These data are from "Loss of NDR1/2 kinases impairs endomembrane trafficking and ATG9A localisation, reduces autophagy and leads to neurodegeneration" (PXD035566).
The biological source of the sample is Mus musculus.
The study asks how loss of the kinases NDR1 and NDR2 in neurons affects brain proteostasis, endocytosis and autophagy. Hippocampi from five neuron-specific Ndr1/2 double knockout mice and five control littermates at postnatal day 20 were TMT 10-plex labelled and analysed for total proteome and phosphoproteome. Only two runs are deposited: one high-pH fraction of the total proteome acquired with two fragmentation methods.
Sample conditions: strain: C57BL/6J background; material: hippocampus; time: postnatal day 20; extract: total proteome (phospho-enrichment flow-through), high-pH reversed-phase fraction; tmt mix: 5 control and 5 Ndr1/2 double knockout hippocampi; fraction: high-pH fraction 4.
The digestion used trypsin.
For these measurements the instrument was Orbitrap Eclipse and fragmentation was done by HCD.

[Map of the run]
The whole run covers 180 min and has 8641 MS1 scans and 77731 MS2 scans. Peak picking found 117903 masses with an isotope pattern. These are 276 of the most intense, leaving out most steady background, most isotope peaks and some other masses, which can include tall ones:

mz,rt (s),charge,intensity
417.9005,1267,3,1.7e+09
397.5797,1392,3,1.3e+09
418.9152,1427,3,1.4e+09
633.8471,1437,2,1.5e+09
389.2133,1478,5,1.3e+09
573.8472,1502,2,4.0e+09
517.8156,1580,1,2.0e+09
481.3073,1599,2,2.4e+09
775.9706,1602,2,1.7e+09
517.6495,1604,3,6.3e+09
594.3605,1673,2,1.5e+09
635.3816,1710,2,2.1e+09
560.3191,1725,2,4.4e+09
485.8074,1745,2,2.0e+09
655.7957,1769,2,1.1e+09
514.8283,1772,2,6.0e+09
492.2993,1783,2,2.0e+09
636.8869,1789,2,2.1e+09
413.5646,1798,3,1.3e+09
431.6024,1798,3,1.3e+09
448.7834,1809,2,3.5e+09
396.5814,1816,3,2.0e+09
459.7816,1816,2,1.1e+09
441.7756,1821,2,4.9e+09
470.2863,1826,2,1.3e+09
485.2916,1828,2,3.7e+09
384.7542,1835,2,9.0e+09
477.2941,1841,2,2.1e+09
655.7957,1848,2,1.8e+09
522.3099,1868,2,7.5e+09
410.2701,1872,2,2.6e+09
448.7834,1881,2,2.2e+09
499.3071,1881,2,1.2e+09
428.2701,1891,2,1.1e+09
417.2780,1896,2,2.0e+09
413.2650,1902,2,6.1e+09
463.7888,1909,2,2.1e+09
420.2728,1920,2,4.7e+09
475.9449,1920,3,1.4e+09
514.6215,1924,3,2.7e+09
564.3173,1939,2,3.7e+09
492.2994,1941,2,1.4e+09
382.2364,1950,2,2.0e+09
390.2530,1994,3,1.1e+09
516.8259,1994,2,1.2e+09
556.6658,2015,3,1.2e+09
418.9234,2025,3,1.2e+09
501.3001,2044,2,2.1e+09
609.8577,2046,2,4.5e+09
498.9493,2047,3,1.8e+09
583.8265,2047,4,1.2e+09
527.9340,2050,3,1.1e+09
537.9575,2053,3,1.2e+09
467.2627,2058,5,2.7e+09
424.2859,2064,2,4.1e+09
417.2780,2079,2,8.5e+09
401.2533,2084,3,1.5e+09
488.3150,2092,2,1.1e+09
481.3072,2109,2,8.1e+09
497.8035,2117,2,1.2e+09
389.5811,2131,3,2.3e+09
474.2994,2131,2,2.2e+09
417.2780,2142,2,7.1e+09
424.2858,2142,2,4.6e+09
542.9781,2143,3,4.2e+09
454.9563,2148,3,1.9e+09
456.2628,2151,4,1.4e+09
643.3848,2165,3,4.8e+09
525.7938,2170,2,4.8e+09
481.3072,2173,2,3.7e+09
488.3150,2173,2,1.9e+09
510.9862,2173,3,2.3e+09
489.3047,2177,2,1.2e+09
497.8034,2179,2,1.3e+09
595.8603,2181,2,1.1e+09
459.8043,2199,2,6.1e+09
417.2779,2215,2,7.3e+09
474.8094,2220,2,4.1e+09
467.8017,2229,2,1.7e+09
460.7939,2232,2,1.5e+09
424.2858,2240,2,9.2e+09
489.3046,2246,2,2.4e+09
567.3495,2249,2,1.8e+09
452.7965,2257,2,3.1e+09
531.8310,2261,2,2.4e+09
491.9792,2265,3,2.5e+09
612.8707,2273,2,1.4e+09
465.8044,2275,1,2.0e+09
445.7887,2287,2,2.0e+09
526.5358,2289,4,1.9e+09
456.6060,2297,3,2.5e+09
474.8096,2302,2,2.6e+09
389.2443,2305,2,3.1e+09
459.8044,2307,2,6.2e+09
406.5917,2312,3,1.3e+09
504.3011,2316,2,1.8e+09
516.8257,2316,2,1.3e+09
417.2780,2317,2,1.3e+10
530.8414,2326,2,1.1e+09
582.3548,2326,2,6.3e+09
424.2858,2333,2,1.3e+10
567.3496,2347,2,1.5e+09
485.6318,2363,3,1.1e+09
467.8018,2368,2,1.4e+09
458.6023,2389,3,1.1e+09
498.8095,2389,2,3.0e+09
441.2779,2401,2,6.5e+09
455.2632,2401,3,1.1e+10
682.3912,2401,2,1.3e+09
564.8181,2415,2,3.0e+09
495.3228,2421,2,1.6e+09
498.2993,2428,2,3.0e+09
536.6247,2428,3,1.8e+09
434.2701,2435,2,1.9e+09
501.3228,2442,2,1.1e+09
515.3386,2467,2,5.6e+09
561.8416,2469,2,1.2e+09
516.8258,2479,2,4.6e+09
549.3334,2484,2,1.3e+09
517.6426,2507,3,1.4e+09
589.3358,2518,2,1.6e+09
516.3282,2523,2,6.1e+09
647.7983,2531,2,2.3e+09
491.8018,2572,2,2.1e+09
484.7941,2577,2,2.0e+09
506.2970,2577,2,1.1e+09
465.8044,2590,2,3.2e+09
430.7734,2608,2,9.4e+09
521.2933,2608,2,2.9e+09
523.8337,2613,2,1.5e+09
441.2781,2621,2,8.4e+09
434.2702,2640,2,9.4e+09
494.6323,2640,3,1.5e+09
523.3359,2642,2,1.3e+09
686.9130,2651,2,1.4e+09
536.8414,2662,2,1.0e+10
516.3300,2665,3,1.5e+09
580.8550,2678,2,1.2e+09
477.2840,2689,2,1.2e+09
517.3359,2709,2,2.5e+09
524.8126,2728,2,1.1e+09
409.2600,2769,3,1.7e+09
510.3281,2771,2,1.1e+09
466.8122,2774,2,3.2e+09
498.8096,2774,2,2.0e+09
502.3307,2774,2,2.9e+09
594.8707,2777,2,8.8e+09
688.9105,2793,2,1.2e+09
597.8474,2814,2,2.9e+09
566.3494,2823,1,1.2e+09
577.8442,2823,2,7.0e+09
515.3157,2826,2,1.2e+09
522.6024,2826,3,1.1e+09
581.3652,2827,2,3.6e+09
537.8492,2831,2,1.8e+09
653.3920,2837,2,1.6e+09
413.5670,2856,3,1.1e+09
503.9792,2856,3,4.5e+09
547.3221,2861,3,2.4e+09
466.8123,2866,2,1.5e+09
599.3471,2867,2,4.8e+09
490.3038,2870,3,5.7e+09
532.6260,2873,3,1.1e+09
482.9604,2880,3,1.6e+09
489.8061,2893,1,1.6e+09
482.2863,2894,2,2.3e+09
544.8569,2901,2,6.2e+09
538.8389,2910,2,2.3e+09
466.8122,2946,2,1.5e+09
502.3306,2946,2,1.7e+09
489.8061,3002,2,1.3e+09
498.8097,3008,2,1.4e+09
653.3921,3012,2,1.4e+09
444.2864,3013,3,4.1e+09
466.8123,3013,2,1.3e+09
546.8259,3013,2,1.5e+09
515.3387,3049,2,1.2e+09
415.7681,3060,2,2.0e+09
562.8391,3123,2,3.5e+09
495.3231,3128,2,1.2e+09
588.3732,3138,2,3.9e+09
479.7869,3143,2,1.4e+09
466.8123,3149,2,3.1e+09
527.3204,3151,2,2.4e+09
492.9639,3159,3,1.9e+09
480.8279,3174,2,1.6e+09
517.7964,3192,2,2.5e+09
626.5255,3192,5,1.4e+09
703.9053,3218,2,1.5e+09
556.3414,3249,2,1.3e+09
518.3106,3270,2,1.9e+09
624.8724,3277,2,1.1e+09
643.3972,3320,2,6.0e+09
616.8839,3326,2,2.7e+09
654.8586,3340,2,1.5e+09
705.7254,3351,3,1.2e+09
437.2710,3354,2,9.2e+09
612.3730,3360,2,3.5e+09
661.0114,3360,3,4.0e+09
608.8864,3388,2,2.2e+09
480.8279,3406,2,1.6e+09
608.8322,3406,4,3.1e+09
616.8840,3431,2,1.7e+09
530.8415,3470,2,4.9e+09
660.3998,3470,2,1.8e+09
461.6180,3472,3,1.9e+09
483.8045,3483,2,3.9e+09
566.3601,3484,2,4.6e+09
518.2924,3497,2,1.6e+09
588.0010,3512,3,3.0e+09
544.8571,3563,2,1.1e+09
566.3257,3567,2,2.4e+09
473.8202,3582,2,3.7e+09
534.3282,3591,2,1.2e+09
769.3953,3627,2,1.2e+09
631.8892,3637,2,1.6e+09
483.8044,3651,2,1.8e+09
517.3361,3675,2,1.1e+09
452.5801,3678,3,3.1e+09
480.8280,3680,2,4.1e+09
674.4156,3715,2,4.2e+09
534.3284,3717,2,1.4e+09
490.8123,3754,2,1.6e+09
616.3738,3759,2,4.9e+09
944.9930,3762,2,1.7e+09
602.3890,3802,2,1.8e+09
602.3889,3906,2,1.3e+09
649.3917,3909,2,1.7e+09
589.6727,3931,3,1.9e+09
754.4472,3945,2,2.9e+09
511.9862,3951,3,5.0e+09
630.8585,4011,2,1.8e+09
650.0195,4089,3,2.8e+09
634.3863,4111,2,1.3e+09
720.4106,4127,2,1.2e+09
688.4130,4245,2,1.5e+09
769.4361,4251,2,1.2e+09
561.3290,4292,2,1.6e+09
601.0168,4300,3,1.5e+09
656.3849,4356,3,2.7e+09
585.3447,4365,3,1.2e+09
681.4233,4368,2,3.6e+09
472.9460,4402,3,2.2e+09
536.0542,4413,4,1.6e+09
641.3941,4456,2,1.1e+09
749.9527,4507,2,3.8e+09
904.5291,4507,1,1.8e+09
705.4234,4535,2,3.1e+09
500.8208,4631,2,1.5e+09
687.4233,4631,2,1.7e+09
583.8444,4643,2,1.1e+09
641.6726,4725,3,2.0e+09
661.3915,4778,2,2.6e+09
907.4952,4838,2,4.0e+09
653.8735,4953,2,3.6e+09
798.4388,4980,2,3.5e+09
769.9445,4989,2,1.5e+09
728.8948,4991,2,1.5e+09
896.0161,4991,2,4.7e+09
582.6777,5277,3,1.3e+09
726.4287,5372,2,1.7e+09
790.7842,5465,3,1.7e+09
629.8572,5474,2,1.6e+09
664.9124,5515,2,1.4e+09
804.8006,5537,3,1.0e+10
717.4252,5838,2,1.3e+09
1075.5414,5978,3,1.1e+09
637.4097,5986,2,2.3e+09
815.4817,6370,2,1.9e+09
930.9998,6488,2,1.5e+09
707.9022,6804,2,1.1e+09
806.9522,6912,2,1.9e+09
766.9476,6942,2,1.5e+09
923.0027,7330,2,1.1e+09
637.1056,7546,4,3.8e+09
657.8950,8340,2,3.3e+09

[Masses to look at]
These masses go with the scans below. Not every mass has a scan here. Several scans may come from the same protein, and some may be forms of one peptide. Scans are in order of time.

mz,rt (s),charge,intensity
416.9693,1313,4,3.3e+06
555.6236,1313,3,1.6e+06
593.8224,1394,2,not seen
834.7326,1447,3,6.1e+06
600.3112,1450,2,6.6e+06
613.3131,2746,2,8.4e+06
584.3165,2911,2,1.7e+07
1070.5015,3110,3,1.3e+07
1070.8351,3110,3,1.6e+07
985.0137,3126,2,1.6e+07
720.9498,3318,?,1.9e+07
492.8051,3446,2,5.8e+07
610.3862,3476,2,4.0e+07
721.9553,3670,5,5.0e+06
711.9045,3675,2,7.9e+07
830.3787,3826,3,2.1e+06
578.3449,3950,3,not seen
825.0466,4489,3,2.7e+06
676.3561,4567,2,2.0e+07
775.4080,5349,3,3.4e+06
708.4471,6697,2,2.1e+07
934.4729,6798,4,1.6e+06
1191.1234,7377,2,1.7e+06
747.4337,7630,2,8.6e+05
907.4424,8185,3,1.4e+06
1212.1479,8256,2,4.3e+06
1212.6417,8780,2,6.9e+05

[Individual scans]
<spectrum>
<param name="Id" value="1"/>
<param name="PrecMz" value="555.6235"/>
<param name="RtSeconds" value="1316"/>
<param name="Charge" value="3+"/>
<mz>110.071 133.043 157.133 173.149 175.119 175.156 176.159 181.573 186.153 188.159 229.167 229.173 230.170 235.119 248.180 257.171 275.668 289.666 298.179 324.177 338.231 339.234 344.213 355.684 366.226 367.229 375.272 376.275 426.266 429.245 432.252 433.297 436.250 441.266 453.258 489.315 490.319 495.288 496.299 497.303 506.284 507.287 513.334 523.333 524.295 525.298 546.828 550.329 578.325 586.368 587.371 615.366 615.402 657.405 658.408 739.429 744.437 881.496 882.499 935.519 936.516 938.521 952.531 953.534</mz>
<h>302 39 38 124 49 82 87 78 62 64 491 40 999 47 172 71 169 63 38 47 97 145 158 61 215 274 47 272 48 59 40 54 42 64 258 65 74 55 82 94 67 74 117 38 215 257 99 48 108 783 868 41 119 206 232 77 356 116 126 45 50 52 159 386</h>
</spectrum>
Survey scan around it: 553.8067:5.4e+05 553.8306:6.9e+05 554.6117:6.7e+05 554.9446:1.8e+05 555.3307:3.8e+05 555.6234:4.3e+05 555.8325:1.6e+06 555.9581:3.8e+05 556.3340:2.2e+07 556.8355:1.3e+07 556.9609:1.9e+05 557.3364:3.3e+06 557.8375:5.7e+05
Ion assignments: 230.17 = whole tag, 110.07 = immonium H, 376.28 = y1, 344.21 = b1, 513.33 = y2, 578.33 = b3, 739.43 = y4, 257.17 = y2++, 441.27 = b2, 289.67 = b3++, 550.33 = a3, 133.04 = immonium C(cam)
Proposed peptide: (+229.16)-NPHC(+57.02)TSPEHK(+229.16)
Match confidence: highly likely, 90%
Apparently also in the isolation window: (+229.16)-HSAPGGK(+229.16), 2+, precursor 556.33. Ions: 433.30 = y2, 490.32 = y3, 525.30 = b3, 587.37 = y4, 658.41 = y5

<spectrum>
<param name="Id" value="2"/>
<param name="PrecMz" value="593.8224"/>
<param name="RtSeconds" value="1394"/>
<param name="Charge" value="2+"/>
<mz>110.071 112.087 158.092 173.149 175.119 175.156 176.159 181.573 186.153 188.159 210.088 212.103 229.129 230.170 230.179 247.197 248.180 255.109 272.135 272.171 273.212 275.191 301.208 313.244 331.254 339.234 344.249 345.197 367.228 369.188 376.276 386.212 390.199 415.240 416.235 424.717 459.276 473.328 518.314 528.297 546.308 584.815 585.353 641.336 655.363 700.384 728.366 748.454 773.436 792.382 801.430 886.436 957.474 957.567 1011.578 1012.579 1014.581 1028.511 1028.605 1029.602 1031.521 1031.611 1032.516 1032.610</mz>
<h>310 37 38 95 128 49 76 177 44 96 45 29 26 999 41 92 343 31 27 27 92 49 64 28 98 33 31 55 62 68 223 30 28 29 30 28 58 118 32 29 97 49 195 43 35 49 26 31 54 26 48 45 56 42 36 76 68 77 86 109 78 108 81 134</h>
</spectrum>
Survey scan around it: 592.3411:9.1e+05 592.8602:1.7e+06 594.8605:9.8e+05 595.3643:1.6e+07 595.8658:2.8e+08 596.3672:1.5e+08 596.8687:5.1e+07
Ion assignments: 230.17 = whole tag, 175.12 = y1, 546.31 = b4, 273.21 = a1, 369.19 = y3-NH3, 301.21 = b1, 459.28 = b3, 773.44 = a7, 700.38 = b6, 584.82 = prec-H2O++, 801.43 = b7, 886.44 = y9, 641.34 = y6, 158.09 = y1-NH3, 112.09 = immonium R-NH3, 518.31 = a4, 386.21 = y3, 528.30 = b4-H2O, 272.14 = y2-NH3, 728.37 = y7
Proposed peptide: (+229.16)-AGTSPGTPNR
Match confidence: almost certain, 99%

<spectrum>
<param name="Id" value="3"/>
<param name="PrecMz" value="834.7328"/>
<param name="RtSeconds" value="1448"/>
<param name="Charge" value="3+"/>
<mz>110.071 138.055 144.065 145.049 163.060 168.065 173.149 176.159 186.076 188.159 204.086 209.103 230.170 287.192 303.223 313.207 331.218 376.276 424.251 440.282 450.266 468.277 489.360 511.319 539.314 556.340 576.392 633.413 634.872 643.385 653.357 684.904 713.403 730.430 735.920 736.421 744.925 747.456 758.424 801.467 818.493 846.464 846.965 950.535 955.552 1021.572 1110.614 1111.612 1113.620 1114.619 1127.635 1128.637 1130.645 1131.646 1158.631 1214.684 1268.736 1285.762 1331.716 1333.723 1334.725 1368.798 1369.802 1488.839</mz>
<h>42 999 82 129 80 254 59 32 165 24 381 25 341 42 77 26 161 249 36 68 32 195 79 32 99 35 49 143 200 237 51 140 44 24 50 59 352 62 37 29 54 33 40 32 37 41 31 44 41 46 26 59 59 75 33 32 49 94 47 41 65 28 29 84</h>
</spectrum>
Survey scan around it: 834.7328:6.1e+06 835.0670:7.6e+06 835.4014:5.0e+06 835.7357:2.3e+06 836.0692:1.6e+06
Ion assignments: 138.06 = HexNAc fragment, 204.09 = HexNAc, 744.93 = Y1++, 230.17 = whole tag, 168.07 = HexNAc-2H2O, 376.28 = y1, 643.39 = Y0++, 468.28 = b2, 186.08 = HexNAc-H2O, 331.22 = b1, 633.41 = y4, 539.31 = b3, 1285.76 = Y0, 1488.84 = Y1, 144.07 = HexNAc fragment, 489.36 = y2, 303.22 = a1, 440.28 = a2, 747.46 = y5, 818.49 = y6, 653.36 = b4, 576.39 = y3, 110.07 = immonium H, 846.97 = Y2++ isotope, 955.55 = y7, 846.46 = Y2++, 450.27 = b2-H2O, 511.32 = a3, 801.47 = y6-NH3, 209.10 = internal HA, 730.43 = y5-NH3
Proposed peptide: (+229.16)-THAN(+1216.42)GSIK(+229.16)
Match confidence: highly likely, 90%

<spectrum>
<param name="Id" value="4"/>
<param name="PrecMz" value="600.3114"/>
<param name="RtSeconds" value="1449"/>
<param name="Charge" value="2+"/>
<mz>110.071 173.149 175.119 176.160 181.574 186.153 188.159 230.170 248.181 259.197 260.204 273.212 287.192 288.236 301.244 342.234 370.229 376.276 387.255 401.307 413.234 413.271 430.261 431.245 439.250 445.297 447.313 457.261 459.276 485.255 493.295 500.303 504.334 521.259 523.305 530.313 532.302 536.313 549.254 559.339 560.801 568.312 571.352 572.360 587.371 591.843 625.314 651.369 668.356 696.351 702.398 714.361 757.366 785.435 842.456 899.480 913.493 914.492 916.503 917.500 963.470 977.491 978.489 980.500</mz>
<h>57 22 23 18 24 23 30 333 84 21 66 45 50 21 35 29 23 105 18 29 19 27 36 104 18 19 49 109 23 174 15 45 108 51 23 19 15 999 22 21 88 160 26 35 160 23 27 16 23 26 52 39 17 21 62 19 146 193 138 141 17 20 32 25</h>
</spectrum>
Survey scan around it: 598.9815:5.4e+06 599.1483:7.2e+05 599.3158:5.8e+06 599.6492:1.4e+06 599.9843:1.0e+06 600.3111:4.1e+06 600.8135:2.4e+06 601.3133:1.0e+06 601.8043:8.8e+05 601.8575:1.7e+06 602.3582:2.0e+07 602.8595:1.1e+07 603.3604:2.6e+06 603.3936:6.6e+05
Ion assignments: 230.17 = whole tag, 485.26 = b3-CH4SO, 568.31 = prec-CH4SO++, 587.37 = y4-CH4SO, 504.33 = y3, 376.28 = y1, 702.40 = y5-CH4SO, 521.26 = a3, 287.19 = b1, 447.31 = y2, 370.23 = b2-CH4SO, 549.25 = b3, 259.20 = a1, 651.37 = y4
Proposed peptide: (+229.16)-GM(+15.99)DM(+15.99)GAK(+229.16)
Match confidence: highly likely, 90%

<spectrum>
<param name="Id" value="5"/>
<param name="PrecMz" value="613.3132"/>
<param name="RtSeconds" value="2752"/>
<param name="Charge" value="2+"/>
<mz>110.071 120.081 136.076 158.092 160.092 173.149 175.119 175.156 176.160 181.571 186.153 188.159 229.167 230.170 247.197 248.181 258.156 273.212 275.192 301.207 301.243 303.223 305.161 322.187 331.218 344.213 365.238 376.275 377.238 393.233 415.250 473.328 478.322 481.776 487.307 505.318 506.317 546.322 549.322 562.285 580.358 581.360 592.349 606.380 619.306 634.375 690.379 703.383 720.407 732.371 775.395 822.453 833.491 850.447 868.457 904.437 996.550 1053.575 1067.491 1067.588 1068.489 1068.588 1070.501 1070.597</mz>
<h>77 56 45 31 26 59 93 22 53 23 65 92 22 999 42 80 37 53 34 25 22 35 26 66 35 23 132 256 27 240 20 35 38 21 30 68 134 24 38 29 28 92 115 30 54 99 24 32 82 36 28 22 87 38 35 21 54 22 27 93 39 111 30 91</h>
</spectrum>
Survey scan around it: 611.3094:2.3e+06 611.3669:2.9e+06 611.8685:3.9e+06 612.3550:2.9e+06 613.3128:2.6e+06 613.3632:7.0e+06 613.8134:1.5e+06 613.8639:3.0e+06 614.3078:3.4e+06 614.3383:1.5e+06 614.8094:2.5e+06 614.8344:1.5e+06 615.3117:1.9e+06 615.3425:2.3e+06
Ion assignments: 230.17 = whole tag, 175.12 = y1, 322.19 = y2, 120.08 = immonium F, 619.31 = b4, 331.22 = b1, 303.22 = a1, 158.09 = y1-NH3, 562.29 = b3, 775.40 = b6, 305.16 = y2-NH3, 904.44 = b7
Proposed peptide: (+229.16)-TAC(+57.02)GVGEFR
Match confidence: highly likely, 90%

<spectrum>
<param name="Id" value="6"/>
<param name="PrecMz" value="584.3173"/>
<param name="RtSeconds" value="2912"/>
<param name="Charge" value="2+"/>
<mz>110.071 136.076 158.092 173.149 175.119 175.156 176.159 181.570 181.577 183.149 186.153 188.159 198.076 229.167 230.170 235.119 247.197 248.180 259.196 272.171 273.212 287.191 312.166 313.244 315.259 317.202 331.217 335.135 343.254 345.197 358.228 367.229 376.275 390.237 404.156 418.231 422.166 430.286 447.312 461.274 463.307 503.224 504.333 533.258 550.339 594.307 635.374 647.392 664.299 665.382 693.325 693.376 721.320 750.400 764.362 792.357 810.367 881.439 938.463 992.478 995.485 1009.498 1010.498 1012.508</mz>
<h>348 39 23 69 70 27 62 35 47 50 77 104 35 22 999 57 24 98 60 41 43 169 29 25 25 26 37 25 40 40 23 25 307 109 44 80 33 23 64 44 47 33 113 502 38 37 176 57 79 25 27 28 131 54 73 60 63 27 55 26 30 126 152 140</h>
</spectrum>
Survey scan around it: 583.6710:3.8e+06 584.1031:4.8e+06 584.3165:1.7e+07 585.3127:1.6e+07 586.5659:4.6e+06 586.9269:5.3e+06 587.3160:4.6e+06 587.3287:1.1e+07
Compared with scan 4, the neutral mass is about 31.99 Da lighter. Recurring here: that scan's b1, y1, y2 and y3.
Ion assignments: 230.17 = whole tag, 533.26 = b3, 376.28 = y1, 635.37 = y4, 287.19 = b1, 721.32 = b5, 504.33 = y3, 390.24 = a2, 418.23 = b2, 664.30 = b4, 764.36 = a6, 447.31 = y2, 792.36 = b6, 259.20 = a1, 750.40 = y5, 881.44 = y6, 693.33 = a5, 430.29 = y2-NH3
Proposed peptide: (+229.16)-GMDMGAK(+229.16)
Match confidence: almost certain, 99%

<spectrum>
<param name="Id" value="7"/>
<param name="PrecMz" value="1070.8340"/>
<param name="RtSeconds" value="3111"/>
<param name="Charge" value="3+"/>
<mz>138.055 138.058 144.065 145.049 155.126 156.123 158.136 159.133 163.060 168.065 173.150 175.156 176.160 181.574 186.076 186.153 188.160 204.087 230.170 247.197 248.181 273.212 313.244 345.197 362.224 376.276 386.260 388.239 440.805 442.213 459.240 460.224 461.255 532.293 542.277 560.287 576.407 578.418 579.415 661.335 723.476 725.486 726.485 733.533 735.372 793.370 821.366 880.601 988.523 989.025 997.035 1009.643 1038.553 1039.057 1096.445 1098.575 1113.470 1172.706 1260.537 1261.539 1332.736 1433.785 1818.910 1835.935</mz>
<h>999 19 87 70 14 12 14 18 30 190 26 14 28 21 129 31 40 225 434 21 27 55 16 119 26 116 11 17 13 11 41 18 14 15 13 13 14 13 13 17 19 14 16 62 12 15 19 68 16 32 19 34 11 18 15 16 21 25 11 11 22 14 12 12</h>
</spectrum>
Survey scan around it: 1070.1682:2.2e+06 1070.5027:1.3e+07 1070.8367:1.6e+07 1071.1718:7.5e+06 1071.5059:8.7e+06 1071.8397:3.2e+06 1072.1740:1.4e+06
Ion assignments: 138.06 = HexNAc fragment, 230.17 = whole tag, 204.09 = HexNAc, 168.07 = HexNAc-2H2O, 186.08 = HexNAc-H2O, 345.20 = b1, 376.28 = y1, 144.07 = HexNAc fragment, 880.60 = y3, 733.53 = y2, 459.24 = b2, 1009.64 = y4, 1172.71 = y5, 1332.74 = y6, 1113.47 = b7, 821.37 = b5, 997.04 = Y0++, 661.34 = b4, 1098.58 = Y1++, 532.29 = a3, 1096.45 = b7-NH3, 793.37 = a5, 1433.79 = y7, 542.28 = b3-H2O, 440.81 = y3++, 560.29 = b3, 1261.54 = b8 isotope, 442.21 = b2-NH3, 1260.54 = b8
Proposed peptide: (+229.16)-DN(+1216.42)TTC(+57.02)YEFK(+229.16)K(+229.16) at M+1
Match confidence: highly likely, 90%

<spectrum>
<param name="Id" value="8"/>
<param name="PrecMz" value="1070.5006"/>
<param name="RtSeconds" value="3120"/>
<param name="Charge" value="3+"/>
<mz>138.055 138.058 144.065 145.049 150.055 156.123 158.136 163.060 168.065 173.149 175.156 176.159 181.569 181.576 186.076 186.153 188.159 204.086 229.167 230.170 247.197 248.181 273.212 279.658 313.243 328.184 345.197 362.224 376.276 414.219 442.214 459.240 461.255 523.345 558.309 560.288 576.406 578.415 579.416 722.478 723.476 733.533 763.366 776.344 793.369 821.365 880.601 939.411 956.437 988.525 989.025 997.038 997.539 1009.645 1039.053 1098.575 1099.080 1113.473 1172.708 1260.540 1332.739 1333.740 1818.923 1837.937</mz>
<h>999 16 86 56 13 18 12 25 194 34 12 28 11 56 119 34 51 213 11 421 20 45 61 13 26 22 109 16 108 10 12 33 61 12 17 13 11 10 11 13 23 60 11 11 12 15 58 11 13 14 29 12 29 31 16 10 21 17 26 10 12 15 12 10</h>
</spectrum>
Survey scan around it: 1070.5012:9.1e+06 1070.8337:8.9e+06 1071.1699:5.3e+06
Ion assignments: 138.06 = HexNAc fragment, 230.17 = whole tag, 204.09 = HexNAc, 168.07 = HexNAc-2H2O, 186.08 = HexNAc-H2O, 345.20 = b1, 376.28 = y1, 144.07 = HexNAc fragment, 733.53 = y2, 880.60 = y3, 459.24 = b2, 1009.65 = y4, 1172.71 = y5, 1099.08 = Y1++ isotope, 1113.47 = b7, 821.37 = b5, 1333.74 = y6 isotope, 560.29 = b3, 442.21 = b2-NH3, 997.04 = Y0++, 793.37 = a5, 1332.74 = y6, 1098.58 = Y1++, 1260.54 = b8
Proposed peptide: (+229.16)-DN(+1216.42)TTC(+57.02)YEFK(+229.16)K(+229.16)
Match confidence: highly likely, 90%

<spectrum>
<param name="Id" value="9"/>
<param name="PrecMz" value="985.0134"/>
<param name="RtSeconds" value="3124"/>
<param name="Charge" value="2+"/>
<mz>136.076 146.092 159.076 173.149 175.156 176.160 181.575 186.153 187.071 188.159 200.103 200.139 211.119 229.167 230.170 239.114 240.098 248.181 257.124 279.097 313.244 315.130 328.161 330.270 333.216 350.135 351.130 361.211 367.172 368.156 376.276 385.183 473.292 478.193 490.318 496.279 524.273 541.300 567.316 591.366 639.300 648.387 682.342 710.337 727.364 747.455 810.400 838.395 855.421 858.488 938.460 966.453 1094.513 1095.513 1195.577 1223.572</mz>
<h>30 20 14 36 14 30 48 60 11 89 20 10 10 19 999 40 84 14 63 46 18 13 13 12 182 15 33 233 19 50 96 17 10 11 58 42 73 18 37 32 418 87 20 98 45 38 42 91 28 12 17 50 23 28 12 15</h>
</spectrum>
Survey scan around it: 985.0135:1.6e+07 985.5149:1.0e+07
Ion assignments: 230.17 = whole tag, 639.30 = b3, 361.21 = b1, 333.22 = a1, 710.34 = b4, 376.28 = y1, 838.40 = b5, 648.39 = y4, 524.27 = b2, 257.12 = internal QQ, 490.32 = y2, 966.45 = b6, 279.10 = internal YD, 496.28 = a2, 810.40 = a5, 747.46 = y5, 591.37 = y3, 136.08 = immonium Y, 1095.51 = b7 isotope, 1094.51 = b7, 682.34 = a4, 200.10 = internal AQ, 938.46 = a6, 385.18 = internal QQQ, 350.14 = internal YDA, 159.08 = internal GT, 328.16 = internal AQQ, 315.13 = internal DAQ, 858.49 = y6-NH3, 478.19 = internal YDAQ, 187.07 = internal DA, 473.29 = y2-NH3
Proposed peptide: (+229.16)-MYDAQQQQVGTNK(+229.16)
Match confidence: almost certain, 99%

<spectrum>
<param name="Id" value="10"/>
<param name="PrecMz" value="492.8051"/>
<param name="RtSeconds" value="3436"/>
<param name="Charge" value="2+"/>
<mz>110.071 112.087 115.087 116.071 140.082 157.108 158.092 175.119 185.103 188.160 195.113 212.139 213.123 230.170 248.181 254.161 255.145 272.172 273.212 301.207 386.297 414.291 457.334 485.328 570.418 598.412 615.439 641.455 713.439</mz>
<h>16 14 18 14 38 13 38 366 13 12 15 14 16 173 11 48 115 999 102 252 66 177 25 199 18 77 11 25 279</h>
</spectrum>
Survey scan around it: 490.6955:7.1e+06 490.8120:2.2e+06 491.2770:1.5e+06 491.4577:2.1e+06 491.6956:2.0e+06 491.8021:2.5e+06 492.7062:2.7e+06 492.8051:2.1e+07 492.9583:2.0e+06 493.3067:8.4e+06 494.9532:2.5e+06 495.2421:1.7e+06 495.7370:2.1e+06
Ion assignments: 272.17 = y2, 175.12 = y1, 713.44 = b5, 301.21 = b1, 485.33 = b3, 414.29 = b2, 230.17 = whole tag, 255.15 = y2-NH3, 273.21 = a1, 598.41 = b4, 386.30 = a2, 254.16 = y2-H2O, 158.09 = y1-NH3, 457.33 = a3, 570.42 = a4, 112.09 = immonium R-NH3, 157.11 = y1-H2O
Proposed peptide: (+229.16)-AIALDPR
Match confidence: highly likely, 85%

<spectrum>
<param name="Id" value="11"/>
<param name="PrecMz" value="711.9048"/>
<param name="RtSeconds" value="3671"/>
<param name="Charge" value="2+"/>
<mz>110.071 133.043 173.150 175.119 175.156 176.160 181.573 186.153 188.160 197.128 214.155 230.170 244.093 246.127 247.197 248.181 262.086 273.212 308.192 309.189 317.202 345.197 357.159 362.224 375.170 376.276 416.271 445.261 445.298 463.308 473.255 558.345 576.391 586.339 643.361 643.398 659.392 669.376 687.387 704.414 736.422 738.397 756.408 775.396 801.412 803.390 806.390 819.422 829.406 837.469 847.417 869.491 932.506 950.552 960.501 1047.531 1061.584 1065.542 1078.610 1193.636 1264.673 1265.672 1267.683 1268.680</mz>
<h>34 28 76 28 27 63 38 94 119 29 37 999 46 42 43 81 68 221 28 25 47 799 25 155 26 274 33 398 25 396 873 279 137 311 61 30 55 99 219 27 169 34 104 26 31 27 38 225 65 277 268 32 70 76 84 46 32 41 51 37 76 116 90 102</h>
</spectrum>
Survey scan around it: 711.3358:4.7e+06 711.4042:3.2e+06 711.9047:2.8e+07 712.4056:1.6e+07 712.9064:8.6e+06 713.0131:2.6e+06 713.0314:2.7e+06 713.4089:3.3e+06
Ion assignments: 230.17 = whole tag, 473.26 = b2, 345.20 = b1, 445.26 = a2, 463.31 = y2, 586.34 = b3, 558.35 = a3, 837.47 = y5, 376.28 = y1, 847.42 = b5, 819.42 = a5, 687.39 = b4, 736.42 = y4, 576.39 = y3, 669.38 = b4-H2O, 960.50 = b6, 950.55 = y6, 932.51 = a6, 262.09 = internal TC(+57.02), 829.41 = b5-H2O, 659.39 = a4, 1078.61 = y7, 317.20 = a1, 1047.53 = b7, 1061.58 = y7-NH3, 133.04 = immonium C(cam), 375.17 = internal ITC(+57.02), 357.16 = internal ITC(+57.02)-H2O, 445.30 = y2-H2O
Proposed peptide: (+229.16)-DQITC(+57.02)ISK(+229.16)
Match confidence: almost certain, 99%

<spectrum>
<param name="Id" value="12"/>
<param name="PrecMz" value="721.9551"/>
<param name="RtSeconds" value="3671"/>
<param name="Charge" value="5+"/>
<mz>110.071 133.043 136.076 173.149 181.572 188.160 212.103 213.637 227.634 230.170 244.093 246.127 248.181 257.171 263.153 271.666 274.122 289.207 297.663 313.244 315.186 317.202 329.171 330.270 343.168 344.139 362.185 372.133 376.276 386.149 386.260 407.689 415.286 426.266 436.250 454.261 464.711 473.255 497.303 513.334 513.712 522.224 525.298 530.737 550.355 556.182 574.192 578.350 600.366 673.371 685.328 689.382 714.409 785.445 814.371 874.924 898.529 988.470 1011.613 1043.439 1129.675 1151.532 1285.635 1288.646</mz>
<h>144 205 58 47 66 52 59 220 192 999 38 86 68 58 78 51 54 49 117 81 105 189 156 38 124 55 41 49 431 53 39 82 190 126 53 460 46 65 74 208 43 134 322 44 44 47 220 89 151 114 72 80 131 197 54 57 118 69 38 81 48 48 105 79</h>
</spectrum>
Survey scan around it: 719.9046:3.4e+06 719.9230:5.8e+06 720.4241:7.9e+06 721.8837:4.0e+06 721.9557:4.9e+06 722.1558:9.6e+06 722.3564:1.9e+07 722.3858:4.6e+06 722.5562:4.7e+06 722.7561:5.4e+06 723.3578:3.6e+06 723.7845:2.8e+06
Ion assignments: 230.17 = whole tag, 454.26 = b2, 376.28 = y1, 525.30 = b3, 574.19 = internal PGGC(+57.02)SD, 513.33 = y2, 133.04 = immonium C(cam), 785.45 = y5, 227.63 = b2++, 415.29 = internal GK(+229.16), 317.20 = b1, 600.37 = y3, 110.07 = immonium H, 522.22 = b7++, 714.41 = y4, 426.27 = a2, 343.17 = b4++, 898.53 = y6, 578.35 = internal YGK(+229.16), 246.13 = internal IC(+57.02)-CO, 407.69 = b5++, 1043.44 = b7, 263.15 = b3++, 497.30 = a3, 685.33 = b4, 212.10 = internal PGG, 257.17 = y2++, 136.08 = immonium Y, 874.92 = b11++, 814.37 = b5, 274.12 = internal IC(+57.02), 436.25 = b2-H2O, 289.21 = a1, 372.13 = internal PGGC(+57.02), 464.71 = b6++, 513.71 = b7-NH3++, 244.09 = internal EN, 1011.61 = y7
Proposed peptide: (+229.16)-SHAC(+57.02)ENDQYGK(+229.16)PGGC(+57.02)SDIC(+57.02)LLANSHK(+229.16)
Match confidence: almost certain, 99%

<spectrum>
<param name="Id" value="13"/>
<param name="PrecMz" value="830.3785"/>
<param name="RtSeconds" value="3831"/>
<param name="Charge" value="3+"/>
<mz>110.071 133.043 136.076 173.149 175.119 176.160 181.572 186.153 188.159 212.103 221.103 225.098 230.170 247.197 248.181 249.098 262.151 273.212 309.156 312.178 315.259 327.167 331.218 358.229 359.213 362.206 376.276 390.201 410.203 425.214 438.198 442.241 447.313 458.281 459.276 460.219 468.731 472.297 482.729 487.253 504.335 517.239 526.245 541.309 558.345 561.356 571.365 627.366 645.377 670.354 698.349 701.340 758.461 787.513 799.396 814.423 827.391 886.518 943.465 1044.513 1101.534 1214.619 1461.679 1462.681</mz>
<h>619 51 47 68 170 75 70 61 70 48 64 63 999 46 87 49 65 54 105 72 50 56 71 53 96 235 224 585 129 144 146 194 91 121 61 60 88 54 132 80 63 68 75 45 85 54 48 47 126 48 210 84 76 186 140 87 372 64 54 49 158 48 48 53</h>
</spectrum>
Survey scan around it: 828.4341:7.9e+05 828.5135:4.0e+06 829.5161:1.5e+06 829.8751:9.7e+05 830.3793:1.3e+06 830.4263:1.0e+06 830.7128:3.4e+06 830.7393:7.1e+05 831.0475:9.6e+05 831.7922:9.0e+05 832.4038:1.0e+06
Ion assignments: 230.17 = whole tag, 110.07 = immonium H, 390.20 = b1, 827.39 = b5, 362.21 = a1, 698.35 = b4, 442.24 = y4-CH4SO, 175.12 = y1, 1101.53 = y10-CH4SO, 438.20 = internal PPNE, 799.40 = a5, 482.73 = b6++, 309.16 = internal PPN, 814.42 = y7-CH4SO, 701.34 = y6-CH4SO, 487.25 = b2, 526.25 = b7++, 517.24 = b7-H2O++, 262.15 = y2, 943.47 = y8-CH4SO, 1462.68 = y13-CH4SO isotope, 133.04 = immonium C(cam), 1044.51 = y9-CH4SO, 1461.68 = y13-CH4SO, 670.35 = a4, 1214.62 = y11-CH4SO, 541.31 = y5-CH4SO
Proposed peptide: (+229.16)-C(+57.02)PPNEHSC(+57.02)LGTELC(+57.02)VPM(+15.99)SR
Match confidence: highly likely, 90%

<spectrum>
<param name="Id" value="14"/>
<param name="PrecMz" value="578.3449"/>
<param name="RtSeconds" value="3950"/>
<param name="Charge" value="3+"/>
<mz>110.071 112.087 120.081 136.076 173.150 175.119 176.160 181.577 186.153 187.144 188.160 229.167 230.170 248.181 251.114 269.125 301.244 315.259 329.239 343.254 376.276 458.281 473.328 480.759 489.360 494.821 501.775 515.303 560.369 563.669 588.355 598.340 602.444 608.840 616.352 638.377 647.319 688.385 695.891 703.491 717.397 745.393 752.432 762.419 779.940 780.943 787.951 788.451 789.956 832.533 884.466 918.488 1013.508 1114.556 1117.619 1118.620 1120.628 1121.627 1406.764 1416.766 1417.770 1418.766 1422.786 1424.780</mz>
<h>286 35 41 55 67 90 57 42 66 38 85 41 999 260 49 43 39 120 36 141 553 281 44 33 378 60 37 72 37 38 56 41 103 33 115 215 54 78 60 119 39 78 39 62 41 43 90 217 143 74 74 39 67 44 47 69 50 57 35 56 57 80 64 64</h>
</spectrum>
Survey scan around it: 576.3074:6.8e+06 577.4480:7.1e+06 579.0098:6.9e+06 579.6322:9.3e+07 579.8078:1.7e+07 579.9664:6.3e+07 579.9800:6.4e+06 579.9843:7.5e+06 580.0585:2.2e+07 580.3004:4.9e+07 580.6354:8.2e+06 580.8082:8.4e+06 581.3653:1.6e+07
Ion assignments: 230.17 = whole tag, 376.28 = y1, 489.36 = y2, 458.28 = b2, 638.38 = y9++, 343.25 = b1, 315.26 = a1, 703.49 = y4, 616.35 = b4, 602.44 = y3, 745.39 = b5, 884.47 = b6-NH3, 832.53 = y5, 515.30 = b3, 1013.51 = b7-NH3, 695.89 = y10++, 494.82 = y6++, 588.36 = a4, 1114.56 = b8-NH3, 598.34 = b4-H2O, 717.40 = a5, 112.09 = immonium R-NH3
Proposed peptide: (+229.16)-IDGTERETILK(+229.16)
Match confidence: almost certain, 99%

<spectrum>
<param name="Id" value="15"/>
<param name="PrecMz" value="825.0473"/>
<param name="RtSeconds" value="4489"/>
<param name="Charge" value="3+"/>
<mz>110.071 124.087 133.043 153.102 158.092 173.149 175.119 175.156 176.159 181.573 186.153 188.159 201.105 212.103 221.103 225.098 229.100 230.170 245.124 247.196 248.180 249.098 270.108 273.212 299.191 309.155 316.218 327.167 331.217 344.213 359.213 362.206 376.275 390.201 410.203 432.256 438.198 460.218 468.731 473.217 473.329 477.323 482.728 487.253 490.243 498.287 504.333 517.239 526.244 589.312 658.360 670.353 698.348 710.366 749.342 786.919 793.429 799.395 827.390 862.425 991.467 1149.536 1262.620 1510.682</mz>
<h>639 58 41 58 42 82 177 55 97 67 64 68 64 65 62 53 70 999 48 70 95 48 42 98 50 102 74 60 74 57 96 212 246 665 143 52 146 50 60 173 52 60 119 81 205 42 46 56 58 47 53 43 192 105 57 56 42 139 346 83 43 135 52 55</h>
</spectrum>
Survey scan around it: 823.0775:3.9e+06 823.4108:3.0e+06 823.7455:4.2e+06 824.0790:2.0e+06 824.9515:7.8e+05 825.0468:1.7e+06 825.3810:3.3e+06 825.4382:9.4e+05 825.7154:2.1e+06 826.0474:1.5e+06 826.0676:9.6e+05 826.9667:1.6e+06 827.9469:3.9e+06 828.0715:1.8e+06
Relative to scan 13, the neutral mass is about 15.99 Da lighter. Recurring here: scan 13's b1, b2, b4, b5, b6++, b7++ and y1.
Ion assignments: 230.17 = whole tag, 390.20 = b1, 110.07 = immonium H, 827.39 = b5, 362.21 = a1, 490.24 = y4, 698.35 = b4, 175.12 = y1, 473.22 = y4-NH3, 438.20 = internal PPNE, 799.40 = a5, 1149.54 = y10, 482.73 = b6++, 309.16 = internal PPN, 862.43 = y7, 487.25 = b2, 229.10 = internal PM, 212.10 = internal PN, 201.11 = internal PM-CO, 526.24 = b7++, 749.34 = y6, 517.24 = b7-H2O++, 225.10 = internal HS, 1262.62 = y11, 245.12 = y2-NH3, 589.31 = y5, 991.47 = y8, 670.35 = a4, 158.09 = y1-NH3, 133.04 = immonium C(cam)
Proposed peptide: (+229.16)-C(+57.02)PPNEHSC(+57.02)LGTELC(+57.02)VPMSR
Match confidence: almost certain, 99%

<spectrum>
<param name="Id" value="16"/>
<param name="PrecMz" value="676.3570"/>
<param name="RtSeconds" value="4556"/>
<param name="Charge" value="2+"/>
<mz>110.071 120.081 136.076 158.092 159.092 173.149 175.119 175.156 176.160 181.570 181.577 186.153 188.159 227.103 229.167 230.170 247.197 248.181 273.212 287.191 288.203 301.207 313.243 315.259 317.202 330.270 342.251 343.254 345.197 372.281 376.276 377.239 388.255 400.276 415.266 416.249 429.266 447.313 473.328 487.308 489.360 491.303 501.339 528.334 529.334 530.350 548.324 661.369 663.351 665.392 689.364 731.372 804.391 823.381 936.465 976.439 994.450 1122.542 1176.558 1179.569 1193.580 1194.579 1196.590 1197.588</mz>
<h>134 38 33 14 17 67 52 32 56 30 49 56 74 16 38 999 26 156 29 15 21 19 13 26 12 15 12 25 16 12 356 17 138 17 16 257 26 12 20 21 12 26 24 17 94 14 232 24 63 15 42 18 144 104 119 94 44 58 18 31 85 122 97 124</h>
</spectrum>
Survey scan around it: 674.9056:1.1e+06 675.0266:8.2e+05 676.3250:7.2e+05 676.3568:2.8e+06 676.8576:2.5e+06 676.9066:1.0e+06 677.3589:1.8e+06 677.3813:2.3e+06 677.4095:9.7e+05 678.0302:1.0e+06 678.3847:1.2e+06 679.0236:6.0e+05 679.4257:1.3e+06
Ion assignments: 230.17 = whole tag, 376.28 = y1, 416.25 = b1, 548.32 = y3, 804.39 = b4, 388.26 = a1, 936.47 = y6, 823.38 = y5, 976.44 = b6, 529.33 = b2, 663.35 = y4, 689.36 = b3, 491.30 = y2, 501.34 = a2, 661.37 = a3, 159.09 = immonium W
Proposed peptide: (+229.16)-WLC(+57.02)DGDK(+229.16)
Match confidence: almost certain, 99%

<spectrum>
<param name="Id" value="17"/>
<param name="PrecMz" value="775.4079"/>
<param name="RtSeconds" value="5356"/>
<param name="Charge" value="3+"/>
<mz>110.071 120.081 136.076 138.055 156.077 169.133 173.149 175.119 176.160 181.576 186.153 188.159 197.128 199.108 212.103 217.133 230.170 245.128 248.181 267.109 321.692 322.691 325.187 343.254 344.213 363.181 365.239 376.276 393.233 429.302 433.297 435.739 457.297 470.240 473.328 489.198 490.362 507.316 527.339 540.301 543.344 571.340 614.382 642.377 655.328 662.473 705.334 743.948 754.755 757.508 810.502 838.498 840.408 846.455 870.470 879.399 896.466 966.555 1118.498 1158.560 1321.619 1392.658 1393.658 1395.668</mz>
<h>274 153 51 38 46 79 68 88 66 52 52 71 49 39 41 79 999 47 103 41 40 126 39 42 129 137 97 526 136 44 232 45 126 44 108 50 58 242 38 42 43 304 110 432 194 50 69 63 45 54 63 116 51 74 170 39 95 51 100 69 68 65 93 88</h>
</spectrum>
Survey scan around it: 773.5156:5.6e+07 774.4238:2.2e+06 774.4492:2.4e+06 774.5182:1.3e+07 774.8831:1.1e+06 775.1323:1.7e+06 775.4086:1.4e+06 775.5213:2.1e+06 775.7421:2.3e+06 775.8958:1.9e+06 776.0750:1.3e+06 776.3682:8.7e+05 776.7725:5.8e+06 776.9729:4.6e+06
Ion assignments: 230.17 = whole tag, 376.28 = y1, 642.38 = b4, 571.34 = b3, 110.07 = immonium H, 507.32 = y2, 870.47 = y5, 120.08 = immonium F, 344.21 = b1, 322.69 = y3++, 457.30 = b2, 838.50 = b6, 614.38 = a4, 810.50 = a6, 966.56 = b7, 489.20 = internal PFED, 435.74 = y5++, 429.30 = a2, 543.34 = a3, 325.19 = internal PVQ
Proposed peptide: (+229.16)-NLNAPVQPFEDPEHMK(+229.16)
Match confidence: almost certain, 99%

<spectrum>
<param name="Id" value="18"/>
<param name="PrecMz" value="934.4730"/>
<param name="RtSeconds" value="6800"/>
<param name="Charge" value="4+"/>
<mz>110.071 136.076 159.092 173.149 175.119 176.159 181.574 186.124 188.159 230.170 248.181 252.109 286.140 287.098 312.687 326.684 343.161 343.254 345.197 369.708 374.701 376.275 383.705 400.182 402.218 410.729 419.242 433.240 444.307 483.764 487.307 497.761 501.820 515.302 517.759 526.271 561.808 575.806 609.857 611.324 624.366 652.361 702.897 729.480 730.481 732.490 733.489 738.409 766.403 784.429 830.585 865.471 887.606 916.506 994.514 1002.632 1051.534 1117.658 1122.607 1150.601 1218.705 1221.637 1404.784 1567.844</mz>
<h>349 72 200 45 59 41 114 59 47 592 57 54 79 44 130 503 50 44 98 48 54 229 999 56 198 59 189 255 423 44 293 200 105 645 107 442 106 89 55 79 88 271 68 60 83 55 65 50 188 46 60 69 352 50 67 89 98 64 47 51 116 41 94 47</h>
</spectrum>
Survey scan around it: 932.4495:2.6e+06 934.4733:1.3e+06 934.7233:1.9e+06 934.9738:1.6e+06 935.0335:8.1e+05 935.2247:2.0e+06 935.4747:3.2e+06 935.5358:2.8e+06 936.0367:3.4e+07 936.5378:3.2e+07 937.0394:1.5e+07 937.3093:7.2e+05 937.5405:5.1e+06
Ion assignments: 383.71 = b5++, 515.30 = b3, 230.17 = whole tag, 326.68 = b4++, 526.27 = b8++, 444.31 = y4++, 887.61 = y4, 110.07 = immonium H, 487.31 = a3, 652.36 = b4, 433.24 = b6++, 376.28 = y1, 497.76 = b7++, 159.09 = immonium W, 402.22 = b2, 766.40 = b5, 1218.71 = y7, 517.76 = b8-NH3++, 501.82 = y5++, 345.20 = b1, 1051.53 = b8, 1404.78 = y8, 575.81 = b9++, 1002.63 = y5, 624.37 = a4, 611.32 = b10++, 286.14 = internal VEG, 136.08 = immonium Y, 865.47 = b6, 702.90 = y8++, 994.51 = b7, 1117.66 = y6, 830.59 = y3, 400.18 = internal NVEG, 609.86 = y7++, 252.11 = internal HN, 374.70 = b5-H2O++, 1150.60 = b9, 738.41 = a5, 343.16 = internal NVE, 1567.84 = y9, 1122.61 = a9, 784.43 = y9++, 287.10 = internal GDN, 1221.64 = b10
Proposed peptide: (+229.16)-DGIHNVEGVAVDWM(+15.99)GDNLYWTDDGPK(+229.16)K(+229.16)
Match confidence: almost certain, 99%

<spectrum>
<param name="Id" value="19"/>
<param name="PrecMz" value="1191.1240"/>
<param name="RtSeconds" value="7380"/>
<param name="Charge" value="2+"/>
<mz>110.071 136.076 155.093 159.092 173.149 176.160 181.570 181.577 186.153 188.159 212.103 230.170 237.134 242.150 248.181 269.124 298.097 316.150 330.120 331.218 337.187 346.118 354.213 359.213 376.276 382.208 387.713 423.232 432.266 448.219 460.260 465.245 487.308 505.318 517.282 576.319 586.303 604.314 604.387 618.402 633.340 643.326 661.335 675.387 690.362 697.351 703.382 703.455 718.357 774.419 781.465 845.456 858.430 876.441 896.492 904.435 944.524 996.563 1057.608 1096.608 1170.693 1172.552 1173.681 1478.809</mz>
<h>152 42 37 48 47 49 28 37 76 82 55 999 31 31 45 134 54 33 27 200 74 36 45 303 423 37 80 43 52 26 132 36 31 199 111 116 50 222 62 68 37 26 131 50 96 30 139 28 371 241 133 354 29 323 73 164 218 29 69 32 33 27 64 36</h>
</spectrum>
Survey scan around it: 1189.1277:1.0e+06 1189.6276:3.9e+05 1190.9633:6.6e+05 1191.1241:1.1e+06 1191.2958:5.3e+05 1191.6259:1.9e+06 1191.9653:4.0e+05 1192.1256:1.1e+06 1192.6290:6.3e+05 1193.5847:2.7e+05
Ion assignments: 230.17 = whole tag, 376.28 = y1, 718.36 = b6, 876.44 = a7, 359.21 = b1, 604.31 = b4, 331.22 = a1, 505.32 = y2, 904.44 = b7, 269.12 = internal PNG, 781.47 = y4, 460.26 = b2, 661.34 = b5, 576.32 = a4, 517.28 = b3, 690.36 = a6, 896.49 = y5, 618.40 = y3, 212.10 = internal PN, 432.27 = a2, 586.30 = b4-H2O, 159.09 = immonium W, 136.08 = immonium Y, 382.21 = internal PNGL, 633.34 = a5, 316.15 = internal TVD, 1096.61 = y7, 487.31 = y2-H2O, 1172.55 = b10, 643.33 = b5-H2O
Proposed peptide: (+229.16)-ETGSGGWPNGLTVDYLEK(+229.16)
Match confidence: almost certain, 99%

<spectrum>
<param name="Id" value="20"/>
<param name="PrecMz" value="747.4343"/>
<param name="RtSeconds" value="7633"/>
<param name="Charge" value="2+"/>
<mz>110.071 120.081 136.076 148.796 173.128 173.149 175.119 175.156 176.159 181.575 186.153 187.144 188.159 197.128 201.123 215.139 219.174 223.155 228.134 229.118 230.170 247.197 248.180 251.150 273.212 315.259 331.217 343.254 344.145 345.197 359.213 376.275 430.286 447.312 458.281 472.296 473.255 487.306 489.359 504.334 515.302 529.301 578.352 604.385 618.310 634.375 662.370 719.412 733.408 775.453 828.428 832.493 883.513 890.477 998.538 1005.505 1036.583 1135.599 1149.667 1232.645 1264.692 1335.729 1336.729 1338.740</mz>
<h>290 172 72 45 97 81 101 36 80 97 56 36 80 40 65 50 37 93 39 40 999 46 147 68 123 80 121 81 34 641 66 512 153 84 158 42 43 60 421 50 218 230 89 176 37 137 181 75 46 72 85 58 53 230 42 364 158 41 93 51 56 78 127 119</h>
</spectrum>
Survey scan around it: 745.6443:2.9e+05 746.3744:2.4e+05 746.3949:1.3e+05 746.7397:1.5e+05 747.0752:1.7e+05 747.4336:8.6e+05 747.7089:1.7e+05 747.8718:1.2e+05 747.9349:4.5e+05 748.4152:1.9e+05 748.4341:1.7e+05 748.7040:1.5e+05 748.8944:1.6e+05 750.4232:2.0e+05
Ion assignments: 230.17 = whole tag, 345.20 = b1, 376.28 = y1, 489.36 = y2, 1005.51 = b7, 890.48 = b6, 515.30 = b3, 662.37 = b4, 604.39 = y3, 120.08 = immonium F, 458.28 = b2, 1036.58 = y7, 430.29 = a2, 634.38 = a4, 1149.67 = y8, 719.41 = y4, 775.45 = b5, 201.12 = internal LD-CO, 487.31 = a3, 832.49 = y5, 229.12 = internal LD, 344.15 = internal LDD
Proposed peptide: (+229.16)-DIGFLDDLK(+229.16)
Match confidence: almost certain, 99%

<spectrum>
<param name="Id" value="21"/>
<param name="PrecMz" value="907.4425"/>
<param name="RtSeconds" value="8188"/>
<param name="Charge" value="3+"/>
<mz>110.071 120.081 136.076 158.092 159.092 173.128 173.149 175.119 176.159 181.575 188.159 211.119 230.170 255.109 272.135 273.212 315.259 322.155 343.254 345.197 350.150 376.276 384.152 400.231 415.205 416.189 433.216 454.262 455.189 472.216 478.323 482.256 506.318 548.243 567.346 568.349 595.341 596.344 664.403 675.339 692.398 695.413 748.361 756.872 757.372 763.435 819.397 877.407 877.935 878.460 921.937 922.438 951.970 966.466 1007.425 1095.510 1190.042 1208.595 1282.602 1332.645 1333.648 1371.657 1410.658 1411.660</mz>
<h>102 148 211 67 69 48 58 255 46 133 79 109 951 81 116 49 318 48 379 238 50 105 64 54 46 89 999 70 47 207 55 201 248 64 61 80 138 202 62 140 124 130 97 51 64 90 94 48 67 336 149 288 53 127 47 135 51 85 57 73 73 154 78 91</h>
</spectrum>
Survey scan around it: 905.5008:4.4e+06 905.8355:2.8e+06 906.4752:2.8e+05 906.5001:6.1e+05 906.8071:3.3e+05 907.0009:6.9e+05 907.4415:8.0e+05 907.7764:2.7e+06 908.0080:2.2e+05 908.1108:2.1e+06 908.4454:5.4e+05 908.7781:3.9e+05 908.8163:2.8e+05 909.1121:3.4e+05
Ion assignments: 433.22 = y4, 230.17 = whole tag, 343.25 = b1, 878.46 = b5, 315.26 = a1, 922.44 = y16++ isotope, 175.12 = y1, 506.32 = b2, 136.08 = immonium Y, 472.22 = internal DARE, 1371.66 = y12, 921.94 = y16++, 120.08 = immonium F, 675.34 = b9++, 1095.51 = y10, 966.47 = y9, 692.40 = b3, 272.14 = y2-NH3, 748.36 = y7, 819.40 = y8, 763.44 = b4, 416.19 = y4-NH3, 1208.60 = y11, 1333.65 = b9-NH3 isotope, 1332.65 = b9-NH3, 159.09 = immonium W, 877.94 = b12++, 158.09 = y1-NH3, 757.37 = b10++ isotope, 548.24 = y5, 664.40 = a3, 478.32 = a2, 756.87 = b10++, 350.15 = internal YW, 322.16 = internal YW-CO, 877.41 = y15-H2O++, 415.21 = y4-H2O
Proposed peptide: (+229.16)-IYWADAREDYIEFASLDGSNR
Match confidence: almost certain, 99%

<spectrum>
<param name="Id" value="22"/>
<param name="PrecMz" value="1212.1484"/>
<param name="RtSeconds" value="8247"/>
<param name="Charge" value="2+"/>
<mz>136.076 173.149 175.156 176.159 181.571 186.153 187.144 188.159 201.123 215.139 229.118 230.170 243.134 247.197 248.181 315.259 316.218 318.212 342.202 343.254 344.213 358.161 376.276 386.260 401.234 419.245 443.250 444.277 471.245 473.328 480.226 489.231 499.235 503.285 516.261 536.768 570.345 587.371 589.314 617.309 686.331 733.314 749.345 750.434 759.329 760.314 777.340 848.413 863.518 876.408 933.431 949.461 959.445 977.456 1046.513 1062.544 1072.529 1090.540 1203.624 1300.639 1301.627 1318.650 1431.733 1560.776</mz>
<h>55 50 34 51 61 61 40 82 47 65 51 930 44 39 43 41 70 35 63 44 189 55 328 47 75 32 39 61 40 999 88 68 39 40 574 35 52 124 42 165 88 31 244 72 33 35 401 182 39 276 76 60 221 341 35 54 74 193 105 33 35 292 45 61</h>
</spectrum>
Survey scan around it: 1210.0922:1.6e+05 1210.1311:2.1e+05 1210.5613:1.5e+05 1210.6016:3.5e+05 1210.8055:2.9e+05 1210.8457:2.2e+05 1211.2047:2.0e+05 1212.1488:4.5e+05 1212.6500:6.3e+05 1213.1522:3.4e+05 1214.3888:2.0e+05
Ion assignments: 473.33 = y2, 230.17 = whole tag, 516.26 = b3, 777.34 = b5, 977.46 = b7, 376.28 = y1, 1318.65 = b10, 876.41 = b6, 749.35 = a5, 959.45 = b7-H2O, 1090.54 = b8, 344.21 = b1, 848.41 = a6, 617.31 = b4, 587.37 = y3, 1203.62 = b9, 401.23 = b2, 1072.53 = b8-H2O, 750.43 = y4, 316.22 = a1, 215.14 = internal TL, 342.20 = internal LLD, 1560.78 = b12, 949.46 = a7, 136.08 = immonium Y, 358.16 = internal DLE, 1062.54 = a8, 570.35 = y3-NH3, 229.12 = internal LD, 201.12 = internal VT, 1431.73 = b11, 243.13 = internal LE, 589.31 = a4, 471.25 = internal LDLE, 187.14 = internal TL-CO, 443.25 = internal TLLD, 499.24 = b3-NH3, 863.52 = y5, 1301.63 = b10-NH3, 760.31 = b5-NH3, 759.33 = b5-H2O, 1300.64 = b10-H2O
Proposed peptide: (+229.16)-NGDTC(+57.02)VTLLDLELYNPK(+229.16)
Match confidence: almost certain, 99%

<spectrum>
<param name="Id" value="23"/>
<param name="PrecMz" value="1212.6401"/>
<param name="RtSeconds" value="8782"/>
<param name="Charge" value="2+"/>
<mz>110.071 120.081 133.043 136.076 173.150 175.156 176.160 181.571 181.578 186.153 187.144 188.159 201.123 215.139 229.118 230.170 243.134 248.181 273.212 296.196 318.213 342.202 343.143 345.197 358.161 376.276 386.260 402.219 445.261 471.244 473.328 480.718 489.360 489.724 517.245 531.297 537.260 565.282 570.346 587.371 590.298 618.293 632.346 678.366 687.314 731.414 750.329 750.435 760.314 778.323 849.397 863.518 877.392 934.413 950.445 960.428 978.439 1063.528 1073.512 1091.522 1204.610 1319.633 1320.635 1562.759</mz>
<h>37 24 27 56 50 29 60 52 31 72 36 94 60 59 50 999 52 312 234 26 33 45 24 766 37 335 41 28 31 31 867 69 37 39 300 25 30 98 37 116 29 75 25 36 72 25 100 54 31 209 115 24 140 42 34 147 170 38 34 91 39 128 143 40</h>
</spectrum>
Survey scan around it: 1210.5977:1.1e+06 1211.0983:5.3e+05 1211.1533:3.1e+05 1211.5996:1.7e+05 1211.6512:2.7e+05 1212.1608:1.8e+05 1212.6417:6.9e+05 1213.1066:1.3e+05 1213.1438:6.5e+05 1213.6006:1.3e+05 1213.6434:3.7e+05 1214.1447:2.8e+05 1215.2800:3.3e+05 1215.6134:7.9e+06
Compared with scan 22, this peptide measures about 0.98 Da heavier. Shared peaks include scan 22's y1, y2, y3, y4 and y5. Moved by the same mass: scan 22's b1 to 345.20, b2 to 402.22, b3 to 517.25, b4 to 618.29, b5 to 778.32.
Ion assignments: 230.17 = whole tag, 473.33 = y2, 345.20 = b1, 376.28 = y1, 517.25 = b3, 778.32 = b5, 978.44 = b7, 960.43 = b7-H2O, 1320.64 = b10 isotope, 877.39 = b6, 1319.63 = b10, 587.37 = y3, 849.40 = a6, 750.33 = a5, 1091.52 = b8, 618.29 = b4, 201.12 = internal VT, 215.14 = internal TL, 136.08 = immonium Y, 750.44 = y4, 243.13 = internal LE, 229.12 = internal LD, 342.20 = internal LLD, 1204.61 = b9, 1063.53 = a8, 358.16 = internal DLE, 570.35 = y3-NH3, 187.14 = internal TL-CO, 1073.51 = b8-H2O, 950.45 = a7, 760.31 = b5-H2O, 471.24 = internal LDLE, 590.30 = a4, 402.22 = b2, 133.04 = immonium C(cam), 863.52 = y5
Proposed peptide: (+229.16)-N(+0.98)GDTC(+57.02)VTLLDLELYNPK(+229.16)
Match confidence: almost certain, 99%

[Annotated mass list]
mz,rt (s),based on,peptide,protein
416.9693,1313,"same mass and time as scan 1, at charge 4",(+229.16)-NPHC(+57.02)TSPEHK(+229.16),Lrp1
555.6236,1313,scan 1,(+229.16)-NPHC(+57.02)TSPEHK(+229.16),Lrp1
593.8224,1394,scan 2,(+229.16)-AGTSPGTPNR,Lrp1
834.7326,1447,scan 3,(+229.16)-THAN(+1216.42)GSIK(+229.16),Lrp1
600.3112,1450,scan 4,(+229.16)-GM(+15.99)DM(+15.99)GAK(+229.16),Lrp1
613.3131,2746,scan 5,(+229.16)-TAC(+57.02)GVGEFR,Lrp1
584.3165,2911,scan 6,(+229.16)-GMDMGAK(+229.16),Lrp1
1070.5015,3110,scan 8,(+229.16)-DN(+1216.42)TTC(+57.02)YEFK(+229.16)K(+229.16),Lrp1
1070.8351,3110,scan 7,(+229.16)-DN(+1216.42)TTC(+57.02)YEFK(+229.16)K(+229.16) at M+1,Lrp1
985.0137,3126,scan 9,(+229.16)-MYDAQQQQVGTNK(+229.16),Lrp1
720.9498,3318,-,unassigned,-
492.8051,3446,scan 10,(+229.16)-AIALDPR,Lrp1 (or a close relative)
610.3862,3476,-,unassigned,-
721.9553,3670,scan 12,(+229.16)-SHAC(+57.02)ENDQYGK(+229.16)PGGC(+57.02)SDIC(+57.02)LLANSHK(+229.16),Lrp1
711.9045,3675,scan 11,(+229.16)-DQITC(+57.02)ISK(+229.16),Lrp1
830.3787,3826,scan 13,(+229.16)-C(+57.02)PPNEHSC(+57.02)LGTELC(+57.02)VPM(+15.99)SR,Lrp1
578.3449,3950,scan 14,(+229.16)-IDGTERETILK(+229.16),Lrp1 (or a close relative)
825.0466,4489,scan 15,(+229.16)-C(+57.02)PPNEHSC(+57.02)LGTELC(+57.02)VPMSR,Lrp1
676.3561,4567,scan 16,(+229.16)-WLC(+57.02)DGDK(+229.16),Lrp1
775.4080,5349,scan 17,(+229.16)-NLNAPVQPFEDPEHMK(+229.16),Lrp1
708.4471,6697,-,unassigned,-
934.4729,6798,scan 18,(+229.16)-DGIHNVEGVAVDWM(+15.99)GDNLYWTDDGPK(+229.16)K(+229.16),Lrp1
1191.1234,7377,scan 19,(+229.16)-ETGSGGWPNGLTVDYLEK(+229.16),Lrp1
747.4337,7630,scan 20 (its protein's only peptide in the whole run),(+229.16)-DIGFLDDLK(+229.16),Pus10 (rests on one peptide)
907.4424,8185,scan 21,(+229.16)-IYWADAREDYIEFASLDGSNR,Lrp1
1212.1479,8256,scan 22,(+229.16)-NGDTC(+57.02)VTLLDLELYNPK(+229.16),Lrp1
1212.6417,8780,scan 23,(+229.16)-N(+0.98)GDTC(+57.02)VTLLDLELYNPK(+229.16),Lrp1

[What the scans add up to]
- Scans 1, 2, 3, 4, 5, 6, 7, 8, 9, 10, 11, 12, 13, 14, 15, 16, 17, 18, 19, 21, 22 and 23: 18 peptides of Prolow-density lipoprotein receptor-related protein 1 (Lrp1, Q91ZX7). These scans cover residues 37-44, 73-91, 311-327, 476-501, 541-547, 589-626, 795-807, 1392-1398, 1430-1447, 1575-1584, 2115-2122, 2220-2235, 2246-2255, 2604-2612, 2793-2799, 2895-2904 and 3204-3224 of its 4545 residues. 2 of the peptides could also come from a close relative.